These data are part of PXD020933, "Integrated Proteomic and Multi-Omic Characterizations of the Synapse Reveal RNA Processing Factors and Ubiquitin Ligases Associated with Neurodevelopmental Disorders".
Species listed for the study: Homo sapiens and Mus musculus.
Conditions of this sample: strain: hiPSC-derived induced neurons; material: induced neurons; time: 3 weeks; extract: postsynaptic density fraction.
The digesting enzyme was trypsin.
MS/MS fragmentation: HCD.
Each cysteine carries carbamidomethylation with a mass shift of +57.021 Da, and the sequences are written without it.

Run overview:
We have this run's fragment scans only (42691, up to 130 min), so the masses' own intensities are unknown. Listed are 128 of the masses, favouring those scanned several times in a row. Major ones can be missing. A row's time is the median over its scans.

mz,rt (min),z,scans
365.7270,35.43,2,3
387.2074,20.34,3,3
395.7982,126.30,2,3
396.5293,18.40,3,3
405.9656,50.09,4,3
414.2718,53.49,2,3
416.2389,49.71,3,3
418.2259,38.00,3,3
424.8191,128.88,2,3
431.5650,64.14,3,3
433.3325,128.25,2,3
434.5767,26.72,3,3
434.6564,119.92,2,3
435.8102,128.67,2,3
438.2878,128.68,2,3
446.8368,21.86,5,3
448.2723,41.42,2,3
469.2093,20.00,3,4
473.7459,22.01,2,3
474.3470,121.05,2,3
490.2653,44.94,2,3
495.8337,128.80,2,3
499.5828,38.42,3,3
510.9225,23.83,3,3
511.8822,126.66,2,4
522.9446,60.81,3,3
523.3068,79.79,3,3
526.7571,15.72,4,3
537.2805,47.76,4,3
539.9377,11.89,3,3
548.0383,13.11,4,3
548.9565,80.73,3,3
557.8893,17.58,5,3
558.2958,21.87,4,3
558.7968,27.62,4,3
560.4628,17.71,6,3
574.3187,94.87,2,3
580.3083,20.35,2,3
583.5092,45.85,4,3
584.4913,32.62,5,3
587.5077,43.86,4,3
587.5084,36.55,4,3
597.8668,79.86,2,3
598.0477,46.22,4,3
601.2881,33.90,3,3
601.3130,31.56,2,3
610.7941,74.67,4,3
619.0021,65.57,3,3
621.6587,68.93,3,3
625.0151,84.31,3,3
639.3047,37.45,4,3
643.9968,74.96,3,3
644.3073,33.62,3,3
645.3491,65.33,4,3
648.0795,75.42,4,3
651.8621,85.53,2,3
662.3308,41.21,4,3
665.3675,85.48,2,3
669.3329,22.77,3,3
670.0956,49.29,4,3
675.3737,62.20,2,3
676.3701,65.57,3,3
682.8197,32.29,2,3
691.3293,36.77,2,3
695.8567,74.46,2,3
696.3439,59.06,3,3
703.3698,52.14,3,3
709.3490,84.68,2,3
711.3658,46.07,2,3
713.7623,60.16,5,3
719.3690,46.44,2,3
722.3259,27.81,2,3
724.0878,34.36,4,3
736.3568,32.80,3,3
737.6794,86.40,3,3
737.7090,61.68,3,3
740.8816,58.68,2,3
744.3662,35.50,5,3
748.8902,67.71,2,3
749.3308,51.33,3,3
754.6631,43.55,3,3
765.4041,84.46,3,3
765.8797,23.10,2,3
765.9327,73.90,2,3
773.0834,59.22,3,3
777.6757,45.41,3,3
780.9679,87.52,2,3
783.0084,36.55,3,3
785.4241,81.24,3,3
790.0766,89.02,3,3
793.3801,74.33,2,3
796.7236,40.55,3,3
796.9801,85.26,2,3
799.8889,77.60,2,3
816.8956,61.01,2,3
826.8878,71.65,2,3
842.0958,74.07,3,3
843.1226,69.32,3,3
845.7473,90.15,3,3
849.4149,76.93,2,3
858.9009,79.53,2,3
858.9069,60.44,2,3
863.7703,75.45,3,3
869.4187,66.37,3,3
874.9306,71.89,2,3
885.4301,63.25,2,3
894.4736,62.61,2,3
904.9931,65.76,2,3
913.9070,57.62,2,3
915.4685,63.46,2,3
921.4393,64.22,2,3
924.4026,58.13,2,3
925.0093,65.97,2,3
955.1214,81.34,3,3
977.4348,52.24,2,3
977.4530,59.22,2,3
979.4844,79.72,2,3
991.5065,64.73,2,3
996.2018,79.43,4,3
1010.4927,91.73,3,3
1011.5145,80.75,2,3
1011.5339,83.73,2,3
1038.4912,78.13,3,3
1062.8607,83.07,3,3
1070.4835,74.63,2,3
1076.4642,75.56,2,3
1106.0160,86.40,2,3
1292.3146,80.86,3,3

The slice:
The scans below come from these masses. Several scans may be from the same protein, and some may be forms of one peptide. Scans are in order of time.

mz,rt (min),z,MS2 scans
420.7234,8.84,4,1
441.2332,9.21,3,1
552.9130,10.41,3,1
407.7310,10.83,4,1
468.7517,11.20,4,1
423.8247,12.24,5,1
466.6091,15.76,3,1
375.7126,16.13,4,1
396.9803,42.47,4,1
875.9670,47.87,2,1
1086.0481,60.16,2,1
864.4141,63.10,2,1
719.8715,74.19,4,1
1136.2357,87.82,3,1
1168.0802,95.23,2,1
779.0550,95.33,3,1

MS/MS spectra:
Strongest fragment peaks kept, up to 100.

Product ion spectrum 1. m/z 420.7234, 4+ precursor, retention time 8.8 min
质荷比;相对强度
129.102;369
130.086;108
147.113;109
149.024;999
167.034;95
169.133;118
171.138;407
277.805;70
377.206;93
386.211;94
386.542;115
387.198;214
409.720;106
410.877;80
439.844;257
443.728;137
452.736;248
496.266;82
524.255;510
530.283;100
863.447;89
Top candidate: TERHPPVSPSSKTEK
Assignment confidence: 99%
Other possibilities: none
Protein: Ankyrin-2 (ANK2, Q01484)
Assignments: 524.26: b4, 129.10: y1-H2O, 452.74: b8 2+, 387.20: b3, 443.73: b8-H2O 2+, 386.54: y11 3+ 13C, 147.11: y1, 130.09: y1-NH3, 530.28: y10 2+, 386.21: y11 3+, 377.21: y3, 863.45: y8

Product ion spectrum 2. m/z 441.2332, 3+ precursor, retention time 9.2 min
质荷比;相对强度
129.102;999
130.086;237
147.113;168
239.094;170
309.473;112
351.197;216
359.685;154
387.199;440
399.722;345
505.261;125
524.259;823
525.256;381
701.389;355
Compared with scan 1, this peptide measures about 358.19 Da lighter. Shared peaks include that scan's b3, b4 and y1. Shifted by that mass, divided by the ion's charge: scan 1's y8 to 505.26 (y5 here), y10 2+ to 351.20 (y7 2+ here).
Top candidate: TERHPPVSPSSK
Assignment confidence: 99%
Other possibilities: none
Protein: Ankyrin-2 (ANK2, Q01484)
Assignments: 129.10: y1-H2O, 524.26: b4, 387.20: b3, 701.39: y7, 399.72: y8 2+, 130.09: y1-NH3, 351.20: y7 2+, 147.11: y1, 359.69: b6 2+, 505.26: y5

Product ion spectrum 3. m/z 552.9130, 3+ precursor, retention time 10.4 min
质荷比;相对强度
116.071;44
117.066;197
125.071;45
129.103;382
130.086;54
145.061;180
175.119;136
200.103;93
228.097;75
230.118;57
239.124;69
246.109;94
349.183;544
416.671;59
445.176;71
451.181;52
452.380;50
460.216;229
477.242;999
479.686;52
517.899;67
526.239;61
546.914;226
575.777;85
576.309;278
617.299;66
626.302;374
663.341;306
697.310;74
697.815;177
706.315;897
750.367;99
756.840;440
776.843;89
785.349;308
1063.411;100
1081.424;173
Top candidate: SGTCTRDESSVQSSR
Assignment confidence: 99%
Other possibilities: none
Protein: Ankyrin-2 (ANK2, Q01484)
Assignments: 477.24: y4, 706.32: y12 2+, 349.18: y3, 756.84: y13 2+, 626.30: y11 2+, 785.35: y14 2+, 663.34: y6, 576.31: y5, 460.22: y4-NH3, 546.91: precursor-H2O 3+, 117.07: a2, 145.06: b2, 1081.42: b10, 175.12: y1, 1063.41: b10-H2O, 750.37: y7, 246.11: b3, 776.84: y14-NH3 2+, 575.78: y10 2+, 228.10: b3-H2O, 697.31: y12-H2O 2+, 445.18: b8-H2O 2+, 239.12: y4 2+, 617.30: y11-H2O 2+, 230.12: y4-H2O 2+

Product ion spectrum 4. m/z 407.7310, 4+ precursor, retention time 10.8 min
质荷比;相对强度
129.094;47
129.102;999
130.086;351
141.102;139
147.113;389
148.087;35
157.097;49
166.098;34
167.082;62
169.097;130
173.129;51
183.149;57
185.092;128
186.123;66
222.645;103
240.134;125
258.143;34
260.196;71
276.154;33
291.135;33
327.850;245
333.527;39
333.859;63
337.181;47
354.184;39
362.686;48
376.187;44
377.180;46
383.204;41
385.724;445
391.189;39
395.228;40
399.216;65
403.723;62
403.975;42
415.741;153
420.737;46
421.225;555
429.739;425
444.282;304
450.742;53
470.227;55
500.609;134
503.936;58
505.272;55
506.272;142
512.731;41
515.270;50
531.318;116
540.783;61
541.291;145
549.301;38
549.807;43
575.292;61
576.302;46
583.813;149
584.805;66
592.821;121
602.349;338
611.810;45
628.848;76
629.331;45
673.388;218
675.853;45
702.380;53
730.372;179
Top candidate: KTTHRPHPAASPSLK
Assignment confidence: 99%
Other possibilities: none
Protein: Ankyrin-2 (ANK2, Q01484)
Assignments: 129.10: y1-H2O, 421.23: b7-NH3 2+, 385.72: y8 2+, 429.74: b7 2+, 147.11: y1, 130.09: y1-NH3, 602.35: y6, 444.28: y4, 673.39: y7, 583.81: b11-H2O 2+, 141.10: internal PA-CO, 500.61: y14 3+, 169.10: internal PA, 185.09: internal SP, 240.13: internal PAA, 592.82: b11 2+, 531.32: y5, 222.65: y4 2+, 260.20: y2, 167.08: internal SP-H2O, 540.78: b10-NH3 2+, 505.27: b9-NH3 2+, 157.10: b3-H2O 2+, 420.74: b7-H2O 2+, 675.85: b13-H2O 2+, 549.81: b10 2+ 13C, 549.30: b10 2+

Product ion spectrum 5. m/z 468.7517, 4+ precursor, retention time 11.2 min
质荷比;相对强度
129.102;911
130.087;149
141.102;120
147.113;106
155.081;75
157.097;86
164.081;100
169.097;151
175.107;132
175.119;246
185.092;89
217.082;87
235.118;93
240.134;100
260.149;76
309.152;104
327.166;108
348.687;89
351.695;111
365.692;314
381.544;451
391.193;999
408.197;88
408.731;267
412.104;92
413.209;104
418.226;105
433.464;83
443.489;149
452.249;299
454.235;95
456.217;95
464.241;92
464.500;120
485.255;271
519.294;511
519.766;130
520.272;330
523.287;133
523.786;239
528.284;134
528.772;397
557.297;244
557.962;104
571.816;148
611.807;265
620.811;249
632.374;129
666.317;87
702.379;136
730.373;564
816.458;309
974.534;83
Top candidate: TTHRPHPAASPSLKSER
Assignment confidence: 99%
Other possibilities: none
Protein: Ankyrin-2 (ANK2, Q01484)
Assignments: 391.19: y3, 730.37: b6, 519.29: y4, 381.54: y11 3+, 528.77: b10 2+, 365.69: b6 2+, 816.46: y7, 452.25: y8 2+, 485.26: b9 2+, 408.73: y7 2+, 611.81: b12-H2O 2+, 620.81: b12 2+, 175.12: y1, 557.30: y15 3+, 169.10: internal PA, 443.49: y16 4+, 571.82: y11 2+, 702.38: y6-NH3, 528.28: internal HRPH, 523.29: y10 2+, 175.11: a2, 519.77: b10-H2O 2+, 632.37: y5, 464.50: precursor-NH3 4+, 141.10: internal PA-CO, 351.70: y6-NH3 2+, 327.17: internal PAAS, 418.23: y15 4+, 240.13: internal PAA, 235.12: internal PH, 185.09: b2-H2O, 217.08: internal SE, 974.53: y9, 260.15: y4 2+

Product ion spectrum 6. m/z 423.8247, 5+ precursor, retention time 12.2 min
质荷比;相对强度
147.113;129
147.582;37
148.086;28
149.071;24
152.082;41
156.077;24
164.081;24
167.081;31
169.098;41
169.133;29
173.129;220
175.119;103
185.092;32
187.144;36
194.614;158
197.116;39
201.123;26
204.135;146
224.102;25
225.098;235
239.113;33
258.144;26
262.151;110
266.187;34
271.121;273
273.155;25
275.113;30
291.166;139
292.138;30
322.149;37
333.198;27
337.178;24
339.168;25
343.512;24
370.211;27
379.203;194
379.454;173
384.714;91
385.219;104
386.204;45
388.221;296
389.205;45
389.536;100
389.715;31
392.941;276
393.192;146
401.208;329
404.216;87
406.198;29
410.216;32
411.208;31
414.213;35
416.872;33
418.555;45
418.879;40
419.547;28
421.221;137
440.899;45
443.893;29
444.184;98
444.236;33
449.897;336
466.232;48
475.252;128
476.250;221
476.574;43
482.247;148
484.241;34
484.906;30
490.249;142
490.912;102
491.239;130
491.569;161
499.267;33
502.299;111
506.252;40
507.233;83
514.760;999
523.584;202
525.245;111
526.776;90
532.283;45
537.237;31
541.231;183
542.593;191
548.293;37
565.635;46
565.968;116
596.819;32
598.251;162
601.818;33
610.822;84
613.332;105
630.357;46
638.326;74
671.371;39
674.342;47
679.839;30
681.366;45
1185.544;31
Top candidate: HSPVSSTKTERHPPVSPSGK
Assignment confidence: 99%
Other possibilities: none
Protein: Ankyrin-2 (ANK2, Q01484)
Assignments: 449.90: b12 3+, 388.22: y4, 225.10: b2, 194.61: y4 2+, 482.25: b13 3+, 204.14: y2, 490.25: b5-H2O, 291.17: y3, 421.22: b4, 147.11: y1, 475.25: y5, 384.71: y8 2+, 404.22: b11 3+, 674.34: b12 2+, 565.64: y16 3+, 671.37: y7, 322.15: b3, 444.24: y9-H2O 2+, 370.21: y4-H2O, 273.16: y3-H2O

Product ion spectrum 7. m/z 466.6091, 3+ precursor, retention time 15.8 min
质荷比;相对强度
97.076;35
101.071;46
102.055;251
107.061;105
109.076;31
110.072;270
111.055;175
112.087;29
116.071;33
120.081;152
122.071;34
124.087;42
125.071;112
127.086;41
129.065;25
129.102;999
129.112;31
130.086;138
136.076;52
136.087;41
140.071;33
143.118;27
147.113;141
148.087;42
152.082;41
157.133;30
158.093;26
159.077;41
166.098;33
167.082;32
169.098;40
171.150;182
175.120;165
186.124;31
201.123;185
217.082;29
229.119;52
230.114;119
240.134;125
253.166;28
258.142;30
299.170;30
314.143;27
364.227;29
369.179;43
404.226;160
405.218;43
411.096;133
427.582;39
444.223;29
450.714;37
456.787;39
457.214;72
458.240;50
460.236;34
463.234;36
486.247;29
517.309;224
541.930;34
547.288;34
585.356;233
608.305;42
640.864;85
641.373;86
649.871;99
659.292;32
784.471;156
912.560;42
Top candidate: VEKEKGPILTQR
Assignment confidence: 99%
Other possibilities: none
Protein: Ankyrin-2 (ANK2, Q01484)
Assignments: 102.06: Imm-E, 585.36: y10 2+, 517.31: y4, 201.12: a2, 175.12: y1, 404.23: y3, 784.47: y7, 649.87: y11 2+, 640.86: y11-H2O 2+, 229.12: b2, 101.07: Imm-Q, 912.56: y8, 456.79: y8 2+, 129.11: Imm-R, 299.17: b5-NH3 2+, 112.09: Imm-R-NH3, 364.23: y6 2+, 158.09: y1-NH3

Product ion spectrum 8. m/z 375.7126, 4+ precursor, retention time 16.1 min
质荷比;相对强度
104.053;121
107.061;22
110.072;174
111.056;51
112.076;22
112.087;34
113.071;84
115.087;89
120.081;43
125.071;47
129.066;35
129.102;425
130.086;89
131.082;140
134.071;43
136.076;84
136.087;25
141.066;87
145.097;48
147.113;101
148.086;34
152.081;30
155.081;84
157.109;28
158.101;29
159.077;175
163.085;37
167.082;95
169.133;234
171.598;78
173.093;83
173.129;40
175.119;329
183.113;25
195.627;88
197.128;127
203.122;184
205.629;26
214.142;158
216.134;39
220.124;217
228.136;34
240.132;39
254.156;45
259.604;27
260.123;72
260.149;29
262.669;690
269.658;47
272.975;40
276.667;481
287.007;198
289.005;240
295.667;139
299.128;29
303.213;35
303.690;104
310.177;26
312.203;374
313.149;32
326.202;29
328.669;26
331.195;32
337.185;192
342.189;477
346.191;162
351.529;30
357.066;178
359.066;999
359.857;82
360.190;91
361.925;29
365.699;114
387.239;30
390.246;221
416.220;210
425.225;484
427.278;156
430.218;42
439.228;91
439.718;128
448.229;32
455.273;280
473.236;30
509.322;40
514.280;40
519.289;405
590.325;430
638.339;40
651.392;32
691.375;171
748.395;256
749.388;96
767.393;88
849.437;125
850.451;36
Top candidate: GQRLPVTGTAESKR
Assignment confidence: 99%
Other possibilities: none
Protein: Ankyrin-2 (ANK2, Q01484)
Assignments: 425.23: y8 2+, 276.67: b5 2+, 342.19: b3, 590.33: y5, 519.29: y4, 175.12: y1, 455.27: b4, 748.40: y7, 390.25: y3, 416.22: y8-H2O 2+, 337.19: y6-H2O 2+, 691.38: y6, 346.19: y6 2+, 427.28: a4, 295.67: y5 2+, 849.44: y8, 365.70: y7-H2O 2+, 195.63: y3 2+, 171.60: b3 2+, 260.12: internal TGT, 514.28: y10-H2O 2+, 163.09: b3-NH3 2+, 303.21: y2, 112.09: Imm-R-NH3, 651.39: b6, 260.15: y4 2+, 326.20: b6 2+, 157.11: y1-H2O

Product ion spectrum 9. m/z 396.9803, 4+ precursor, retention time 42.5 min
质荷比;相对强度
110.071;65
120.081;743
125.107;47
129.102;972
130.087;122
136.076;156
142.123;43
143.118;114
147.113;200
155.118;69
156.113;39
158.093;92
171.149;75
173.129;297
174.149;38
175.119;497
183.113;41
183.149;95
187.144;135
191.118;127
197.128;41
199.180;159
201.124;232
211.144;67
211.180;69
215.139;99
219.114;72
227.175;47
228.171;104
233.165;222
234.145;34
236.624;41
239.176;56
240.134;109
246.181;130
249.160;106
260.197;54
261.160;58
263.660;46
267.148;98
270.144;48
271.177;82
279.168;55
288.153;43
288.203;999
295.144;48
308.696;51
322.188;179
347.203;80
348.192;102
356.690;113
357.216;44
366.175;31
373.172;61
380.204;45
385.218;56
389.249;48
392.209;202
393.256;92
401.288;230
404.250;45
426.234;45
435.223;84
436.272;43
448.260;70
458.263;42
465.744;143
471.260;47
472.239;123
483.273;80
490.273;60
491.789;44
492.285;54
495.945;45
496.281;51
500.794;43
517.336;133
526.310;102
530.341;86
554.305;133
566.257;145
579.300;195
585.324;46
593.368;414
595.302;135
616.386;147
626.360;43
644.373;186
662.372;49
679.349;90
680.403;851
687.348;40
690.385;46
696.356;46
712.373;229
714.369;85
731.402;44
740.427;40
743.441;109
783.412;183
Top candidate: VKEDLEKVNEILR
Assignment confidence: 99%
Other possibilities: none
Protein: Ankyrin-2 (ANK2, Q01484)
Assignments: 288.20: y2, 175.12: y1, 401.29: y3, 644.37: y5, 472.24: b4, 743.44: y6, 228.17: b2, 158.09: y1-NH3, 714.37: b6, 271.18: y2-NH3, 211.14: b2-NH3, 373.17: internal KED, 496.28: y12 3+ 13C, 471.26: internal EKVN, 585.32: b5, 696.36: b6-H2O, 495.95: y12 3+, 491.79: y8-H2O 2+, 357.22: b3, 436.27: y7 2+, 626.36: y5-H2O, 500.79: y8 2+, 236.62: b4 2+
Probable second peptide in the scan: LFFAGEHTIR, charge 3, m/z 397.55; its peaks: 261.16: b2, 389.25: y3, 526.31: y4, 712.37: y6, 783.41: y7

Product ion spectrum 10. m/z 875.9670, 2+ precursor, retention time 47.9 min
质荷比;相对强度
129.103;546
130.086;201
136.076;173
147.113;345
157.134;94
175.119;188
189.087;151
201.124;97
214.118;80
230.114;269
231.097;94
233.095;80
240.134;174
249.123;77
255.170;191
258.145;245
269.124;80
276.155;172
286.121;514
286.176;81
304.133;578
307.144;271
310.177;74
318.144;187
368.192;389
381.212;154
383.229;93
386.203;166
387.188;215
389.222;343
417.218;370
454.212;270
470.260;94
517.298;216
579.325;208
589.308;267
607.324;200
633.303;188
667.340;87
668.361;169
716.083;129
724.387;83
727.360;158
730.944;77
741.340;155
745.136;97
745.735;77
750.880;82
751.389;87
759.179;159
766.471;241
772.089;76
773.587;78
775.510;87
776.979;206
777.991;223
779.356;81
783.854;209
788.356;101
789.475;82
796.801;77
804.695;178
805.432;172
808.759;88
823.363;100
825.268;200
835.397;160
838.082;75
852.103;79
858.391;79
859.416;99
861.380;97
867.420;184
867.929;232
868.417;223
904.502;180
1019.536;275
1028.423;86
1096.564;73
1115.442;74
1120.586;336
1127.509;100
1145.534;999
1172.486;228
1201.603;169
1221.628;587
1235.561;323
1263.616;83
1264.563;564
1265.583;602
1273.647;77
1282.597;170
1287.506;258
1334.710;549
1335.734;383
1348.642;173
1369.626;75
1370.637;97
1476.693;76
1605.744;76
Top candidate: MTAILTTDVSDKAGSIK
Assignment confidence: 50%
Other possibilities: MTAILTTDVSDKAGSLK, 50%
Protein: Ankyrin-2 (ANK2, Q01484)
Assignments (top candidate): 1221.63: y12, 304.13: b3, 1334.71: y13, 129.10: y1-H2O, 286.12: b3-H2O, 417.22: b4, 147.11: y1, 389.22: a4, 1120.59: y11, 1019.54: y10, 258.15: internal GSI, 130.09: y1-NH3, 904.50: y9, 240.13: internal GSI-H2O, 805.43: y8, 286.18: internal TAI, 233.10: b2

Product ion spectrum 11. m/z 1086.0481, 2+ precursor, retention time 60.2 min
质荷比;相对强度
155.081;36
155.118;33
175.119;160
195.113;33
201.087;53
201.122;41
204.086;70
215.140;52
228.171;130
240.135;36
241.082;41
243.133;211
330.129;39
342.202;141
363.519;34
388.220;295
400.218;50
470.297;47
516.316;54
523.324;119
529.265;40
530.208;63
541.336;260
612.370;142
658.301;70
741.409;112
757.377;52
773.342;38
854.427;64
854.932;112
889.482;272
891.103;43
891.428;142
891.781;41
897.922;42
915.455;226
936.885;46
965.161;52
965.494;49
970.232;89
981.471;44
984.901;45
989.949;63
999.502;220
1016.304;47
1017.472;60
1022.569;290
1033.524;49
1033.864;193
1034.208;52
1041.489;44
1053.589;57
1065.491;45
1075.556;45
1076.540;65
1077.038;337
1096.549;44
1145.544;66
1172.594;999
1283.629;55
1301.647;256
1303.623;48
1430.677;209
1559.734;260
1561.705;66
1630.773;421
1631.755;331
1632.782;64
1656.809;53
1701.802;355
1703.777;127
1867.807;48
Top candidate: ELVKAAEEEPGEPFEIVER
Assignment confidence: 99%
Other possibilities: none
Protein: Ankyrin-2 (ANK2, Q01484)
Assignments: 1172.59: y10, 1630.77: y14, 1701.80: y15, 1077.04: precursor-H2O 2+, 889.48: y7, 541.34: b5, 1559.73: y13, 1301.65: y11, 915.46: y16 2+, 999.50: b9, 243.13: b2, 1430.68: y12, 175.12: y1, 612.37: b6, 342.20: b3, 228.17: internal VK, 523.32: b5-H2O, 741.41: b7, 1283.63: y11-H2O, 516.32: y4, 201.09: internal AE, 215.14: a2, 400.22: internal KAAE, 470.30: b4, 1075.56: y9, 981.47: b9-H2O, 1096.55: b10, 529.27: y9-H2O 2+, 330.13: internal AEE, 155.08: internal PG

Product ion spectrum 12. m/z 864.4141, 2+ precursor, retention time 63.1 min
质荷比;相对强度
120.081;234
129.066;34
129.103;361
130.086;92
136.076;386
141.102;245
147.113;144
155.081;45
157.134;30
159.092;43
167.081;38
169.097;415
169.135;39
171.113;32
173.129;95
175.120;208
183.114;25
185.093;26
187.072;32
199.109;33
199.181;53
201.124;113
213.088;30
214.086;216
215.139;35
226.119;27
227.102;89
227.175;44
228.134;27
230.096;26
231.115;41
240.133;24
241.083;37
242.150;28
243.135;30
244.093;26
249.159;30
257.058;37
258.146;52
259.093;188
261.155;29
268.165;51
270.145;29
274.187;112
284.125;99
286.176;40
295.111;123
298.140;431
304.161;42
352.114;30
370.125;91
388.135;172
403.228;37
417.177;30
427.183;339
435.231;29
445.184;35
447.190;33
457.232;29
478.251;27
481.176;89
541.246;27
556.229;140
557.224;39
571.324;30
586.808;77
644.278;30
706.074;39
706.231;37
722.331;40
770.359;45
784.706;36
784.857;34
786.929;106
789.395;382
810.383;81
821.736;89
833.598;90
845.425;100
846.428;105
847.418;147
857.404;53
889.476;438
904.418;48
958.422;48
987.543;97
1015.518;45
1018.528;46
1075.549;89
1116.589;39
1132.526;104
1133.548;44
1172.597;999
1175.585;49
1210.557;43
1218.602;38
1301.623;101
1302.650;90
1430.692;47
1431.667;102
Against scan 11, this peptide measures about 443.27 Da lighter. The peaks in common include scan 11's y1, y7, y9, y10, y11 and y12. Shifted by that mass: scan 11's b6 to 169.10 (b2 here), b7 to 298.14 (b3 here), b9 to 556.23 (b5 here).
Top candidate: (+26)-AAEEEPGEPFEIVER
Assignment confidence: 90%
Other possibilities: none
Protein: Ankyrin-2 (ANK2, Q01484)
Assignments: 1172.60: y10, 889.48: y7, 298.14: b3, 169.10: b2, 427.18: b4, 141.10: a2, 120.08: Imm-F, 175.12: y1, 388.14: internal EEE, 556.23: b5, 1301.62: y11, 284.13: internal EPG, 370.13: internal EEE-H2O, 1075.55: y9, 586.81: y10 2+, 1430.69: y12, 1018.53: y8, 304.16: y2, 403.23: y3, 270.15: a3

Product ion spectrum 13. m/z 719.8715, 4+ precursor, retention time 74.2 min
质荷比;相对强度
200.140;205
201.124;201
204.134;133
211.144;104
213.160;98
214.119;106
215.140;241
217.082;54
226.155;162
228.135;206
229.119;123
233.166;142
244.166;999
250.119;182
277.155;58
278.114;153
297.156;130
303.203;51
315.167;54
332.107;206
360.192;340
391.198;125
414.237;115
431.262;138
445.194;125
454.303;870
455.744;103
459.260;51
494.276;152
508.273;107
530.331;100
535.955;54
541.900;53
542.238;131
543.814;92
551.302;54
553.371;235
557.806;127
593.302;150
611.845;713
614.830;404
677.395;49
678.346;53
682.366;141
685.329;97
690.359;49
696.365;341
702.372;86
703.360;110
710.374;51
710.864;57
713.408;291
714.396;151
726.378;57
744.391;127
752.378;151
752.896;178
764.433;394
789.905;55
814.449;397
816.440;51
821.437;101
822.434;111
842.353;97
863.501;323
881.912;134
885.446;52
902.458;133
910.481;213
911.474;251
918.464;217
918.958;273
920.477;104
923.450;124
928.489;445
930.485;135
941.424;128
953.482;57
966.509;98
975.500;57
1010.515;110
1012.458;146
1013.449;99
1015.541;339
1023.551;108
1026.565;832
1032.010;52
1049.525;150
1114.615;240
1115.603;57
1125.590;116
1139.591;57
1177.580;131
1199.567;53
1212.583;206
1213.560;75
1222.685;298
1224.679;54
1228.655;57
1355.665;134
Top candidate: GKVEKDSTGLVNYLTDDLNTCVPLPK
Assignment confidence: 98%
Other possibilities: none
Protein: Ankyrin-2 (ANK2, Q01484)
Assignments: 244.17: y2, 454.30: y4, 928.49: y8, 614.83: b12 2+, 814.45: y7, 696.37: b13 2+, 1015.54: b10, 713.41: y6, 918.96: b17 2+ 13C, 911.47: y8-NH3, 1114.62: b11, 553.37: y5, 918.46: b17 2+, 910.48: y8-H2O, 332.11: internal TDD, 752.90: b14 2+, 226.16: y2-H2O, 1355.67: y12-NH3, 902.46: b9, 557.81: b11 2+, 744.39: b7, 391.20: internal NYL, 445.19: internal LTDD, 414.24: b4, 1023.55: y9-H2O, 508.27: b10 2+, 455.74: y8-H2O 2+, 1139.59: y10-NH3, 726.38: b7-H2O, 1228.66: b12, 535.96: b15 3+, 885.45: b9-NH3, 1032.01: b19 2+

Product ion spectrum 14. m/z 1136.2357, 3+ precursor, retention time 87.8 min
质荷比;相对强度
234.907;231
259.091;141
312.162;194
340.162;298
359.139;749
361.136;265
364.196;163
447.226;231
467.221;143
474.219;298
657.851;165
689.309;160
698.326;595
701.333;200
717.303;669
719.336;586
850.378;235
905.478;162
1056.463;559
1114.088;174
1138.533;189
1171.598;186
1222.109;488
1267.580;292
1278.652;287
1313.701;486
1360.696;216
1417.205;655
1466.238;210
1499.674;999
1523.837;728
Top candidate: DSTGLVNYLTDDLN(deam)TCVPLPKEQLQTVQDK picked at isotope +1
Assignment confidence: 85%
Other possibilities: none
Protein: Ankyrin-2 (ANK2, Q01484)
Assignments: 1523.84: y13, 1417.21: y24 2+, 1222.11: y21 2+, 1313.70: y11, 474.22: b5, 1278.65: y22 2+, 361.14: b4, 850.38: b8, 701.33: y6-NH3, 1171.60: y20 2+, 1114.09: y19 2+

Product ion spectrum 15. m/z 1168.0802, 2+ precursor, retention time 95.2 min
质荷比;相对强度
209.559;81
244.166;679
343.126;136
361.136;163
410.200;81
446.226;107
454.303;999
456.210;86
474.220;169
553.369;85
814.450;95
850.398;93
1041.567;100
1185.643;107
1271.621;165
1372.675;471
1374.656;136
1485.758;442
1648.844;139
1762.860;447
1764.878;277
Against scan 13, the neutral mass is about 541.31 Da lighter. Recurring here: that scan's y2, y4, y5 and y7. Shifted by that mass: scan 13's b10 to 474.22 (b5 here).
Top candidate: DSTGLVNYLTDDLNTCVPLPK
Assignment confidence: 99%
Other possibilities: none
Protein: Ankyrin-2 (ANK2, Q01484)
Assignments: 454.30: y4, 244.17: y2, 1372.68: y12, 1762.86: y15, 1485.76: y13, 474.22: b5, 1271.62: y11, 361.14: b4, 1648.84: y14, 343.13: b4-H2O, 446.23: a5, 1041.57: y9, 814.45: y7, 850.40: b8, 456.21: b5-H2O, 553.37: y5

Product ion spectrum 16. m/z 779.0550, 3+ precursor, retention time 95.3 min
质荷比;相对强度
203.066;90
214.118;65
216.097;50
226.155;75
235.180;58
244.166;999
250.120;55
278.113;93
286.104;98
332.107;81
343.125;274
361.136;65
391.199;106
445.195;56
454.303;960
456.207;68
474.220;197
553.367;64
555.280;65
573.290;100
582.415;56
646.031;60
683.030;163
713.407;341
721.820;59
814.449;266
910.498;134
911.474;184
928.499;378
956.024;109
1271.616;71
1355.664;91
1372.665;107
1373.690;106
Same neutral mass as scan 15, in a different charge state and at about the same time. The peaks in common include scan 15's b4, b5, y2, y4, y5, y7, y11 and y12.
Top candidate: DSTGLVNYLTDDLNTCVPLPK
Assignment confidence: 99%
Other possibilities: none
Protein: Ankyrin-2 (ANK2, Q01484)
Assignments: 244.17: y2, 454.30: y4, 928.50: y8, 713.41: y6, 343.13: b4-H2O, 814.45: y7, 474.22: b5, 911.47: y8-NH3, 1372.67: y12, 391.20: internal NYL, 573.29: b6, 286.10: b3-H2O, 278.11: internal NY, 1355.66: y12-NH3, 203.07: b2, 332.11: internal TDD, 226.16: y2-H2O, 1271.62: y11, 456.21: b5-H2O, 214.12: internal VN, 555.28: b6-H2O, 361.14: b4, 553.37: y5, 445.20: internal LTDD, 250.12: internal NY-CO, 216.10: internal NT

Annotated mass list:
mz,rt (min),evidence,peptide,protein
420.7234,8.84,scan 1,TERHPPVSPSSKTEK,ANK2
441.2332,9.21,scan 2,TERHPPVSPSSK,ANK2
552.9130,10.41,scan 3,SGTCTRDESSVQSSR,ANK2
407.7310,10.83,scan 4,KTTHRPHPAASPSLK,ANK2
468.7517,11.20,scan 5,TTHRPHPAASPSLKSER,ANK2
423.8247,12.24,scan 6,HSPVSSTKTERHPPVSPSGK,ANK2
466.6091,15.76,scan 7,VEKEKGPILTQR,ANK2
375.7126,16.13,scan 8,GQRLPVTGTAESKR,ANK2
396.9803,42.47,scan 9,VKEDLEKVNEILR,ANK2
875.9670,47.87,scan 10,MTAILTTDVSDKAGSIK (I or L uncertain),ANK2
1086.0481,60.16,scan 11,ELVKAAEEEPGEPFEIVER,ANK2
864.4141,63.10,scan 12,(+26)-AAEEEPGEPFEIVER,ANK2
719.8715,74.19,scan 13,GKVEKDSTGLVNYLTDDLNTCVPLPK,ANK2
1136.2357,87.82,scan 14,DSTGLVNYLTDDLN(deam)TCVPLPKEQLQTVQDK picked at isotope +1,ANK2
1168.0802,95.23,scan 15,DSTGLVNYLTDDLNTCVPLPK,ANK2
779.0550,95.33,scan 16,DSTGLVNYLTDDLNTCVPLPK,ANK2

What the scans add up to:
- Scans 1, 2, 3, 4, 5, 6, 7, 8, 9, 10, 11, 12, 13, 14, 15 and 16: 15 peptides of Ankyrin-2 (ANK2, Q01484). These scans cover residues 1517-1533, 1536-1582, 1627-1661, 1800-1817, 1839-1853, 1890-1909, 2029-2040 and 2053-2066 of its 3957 residues.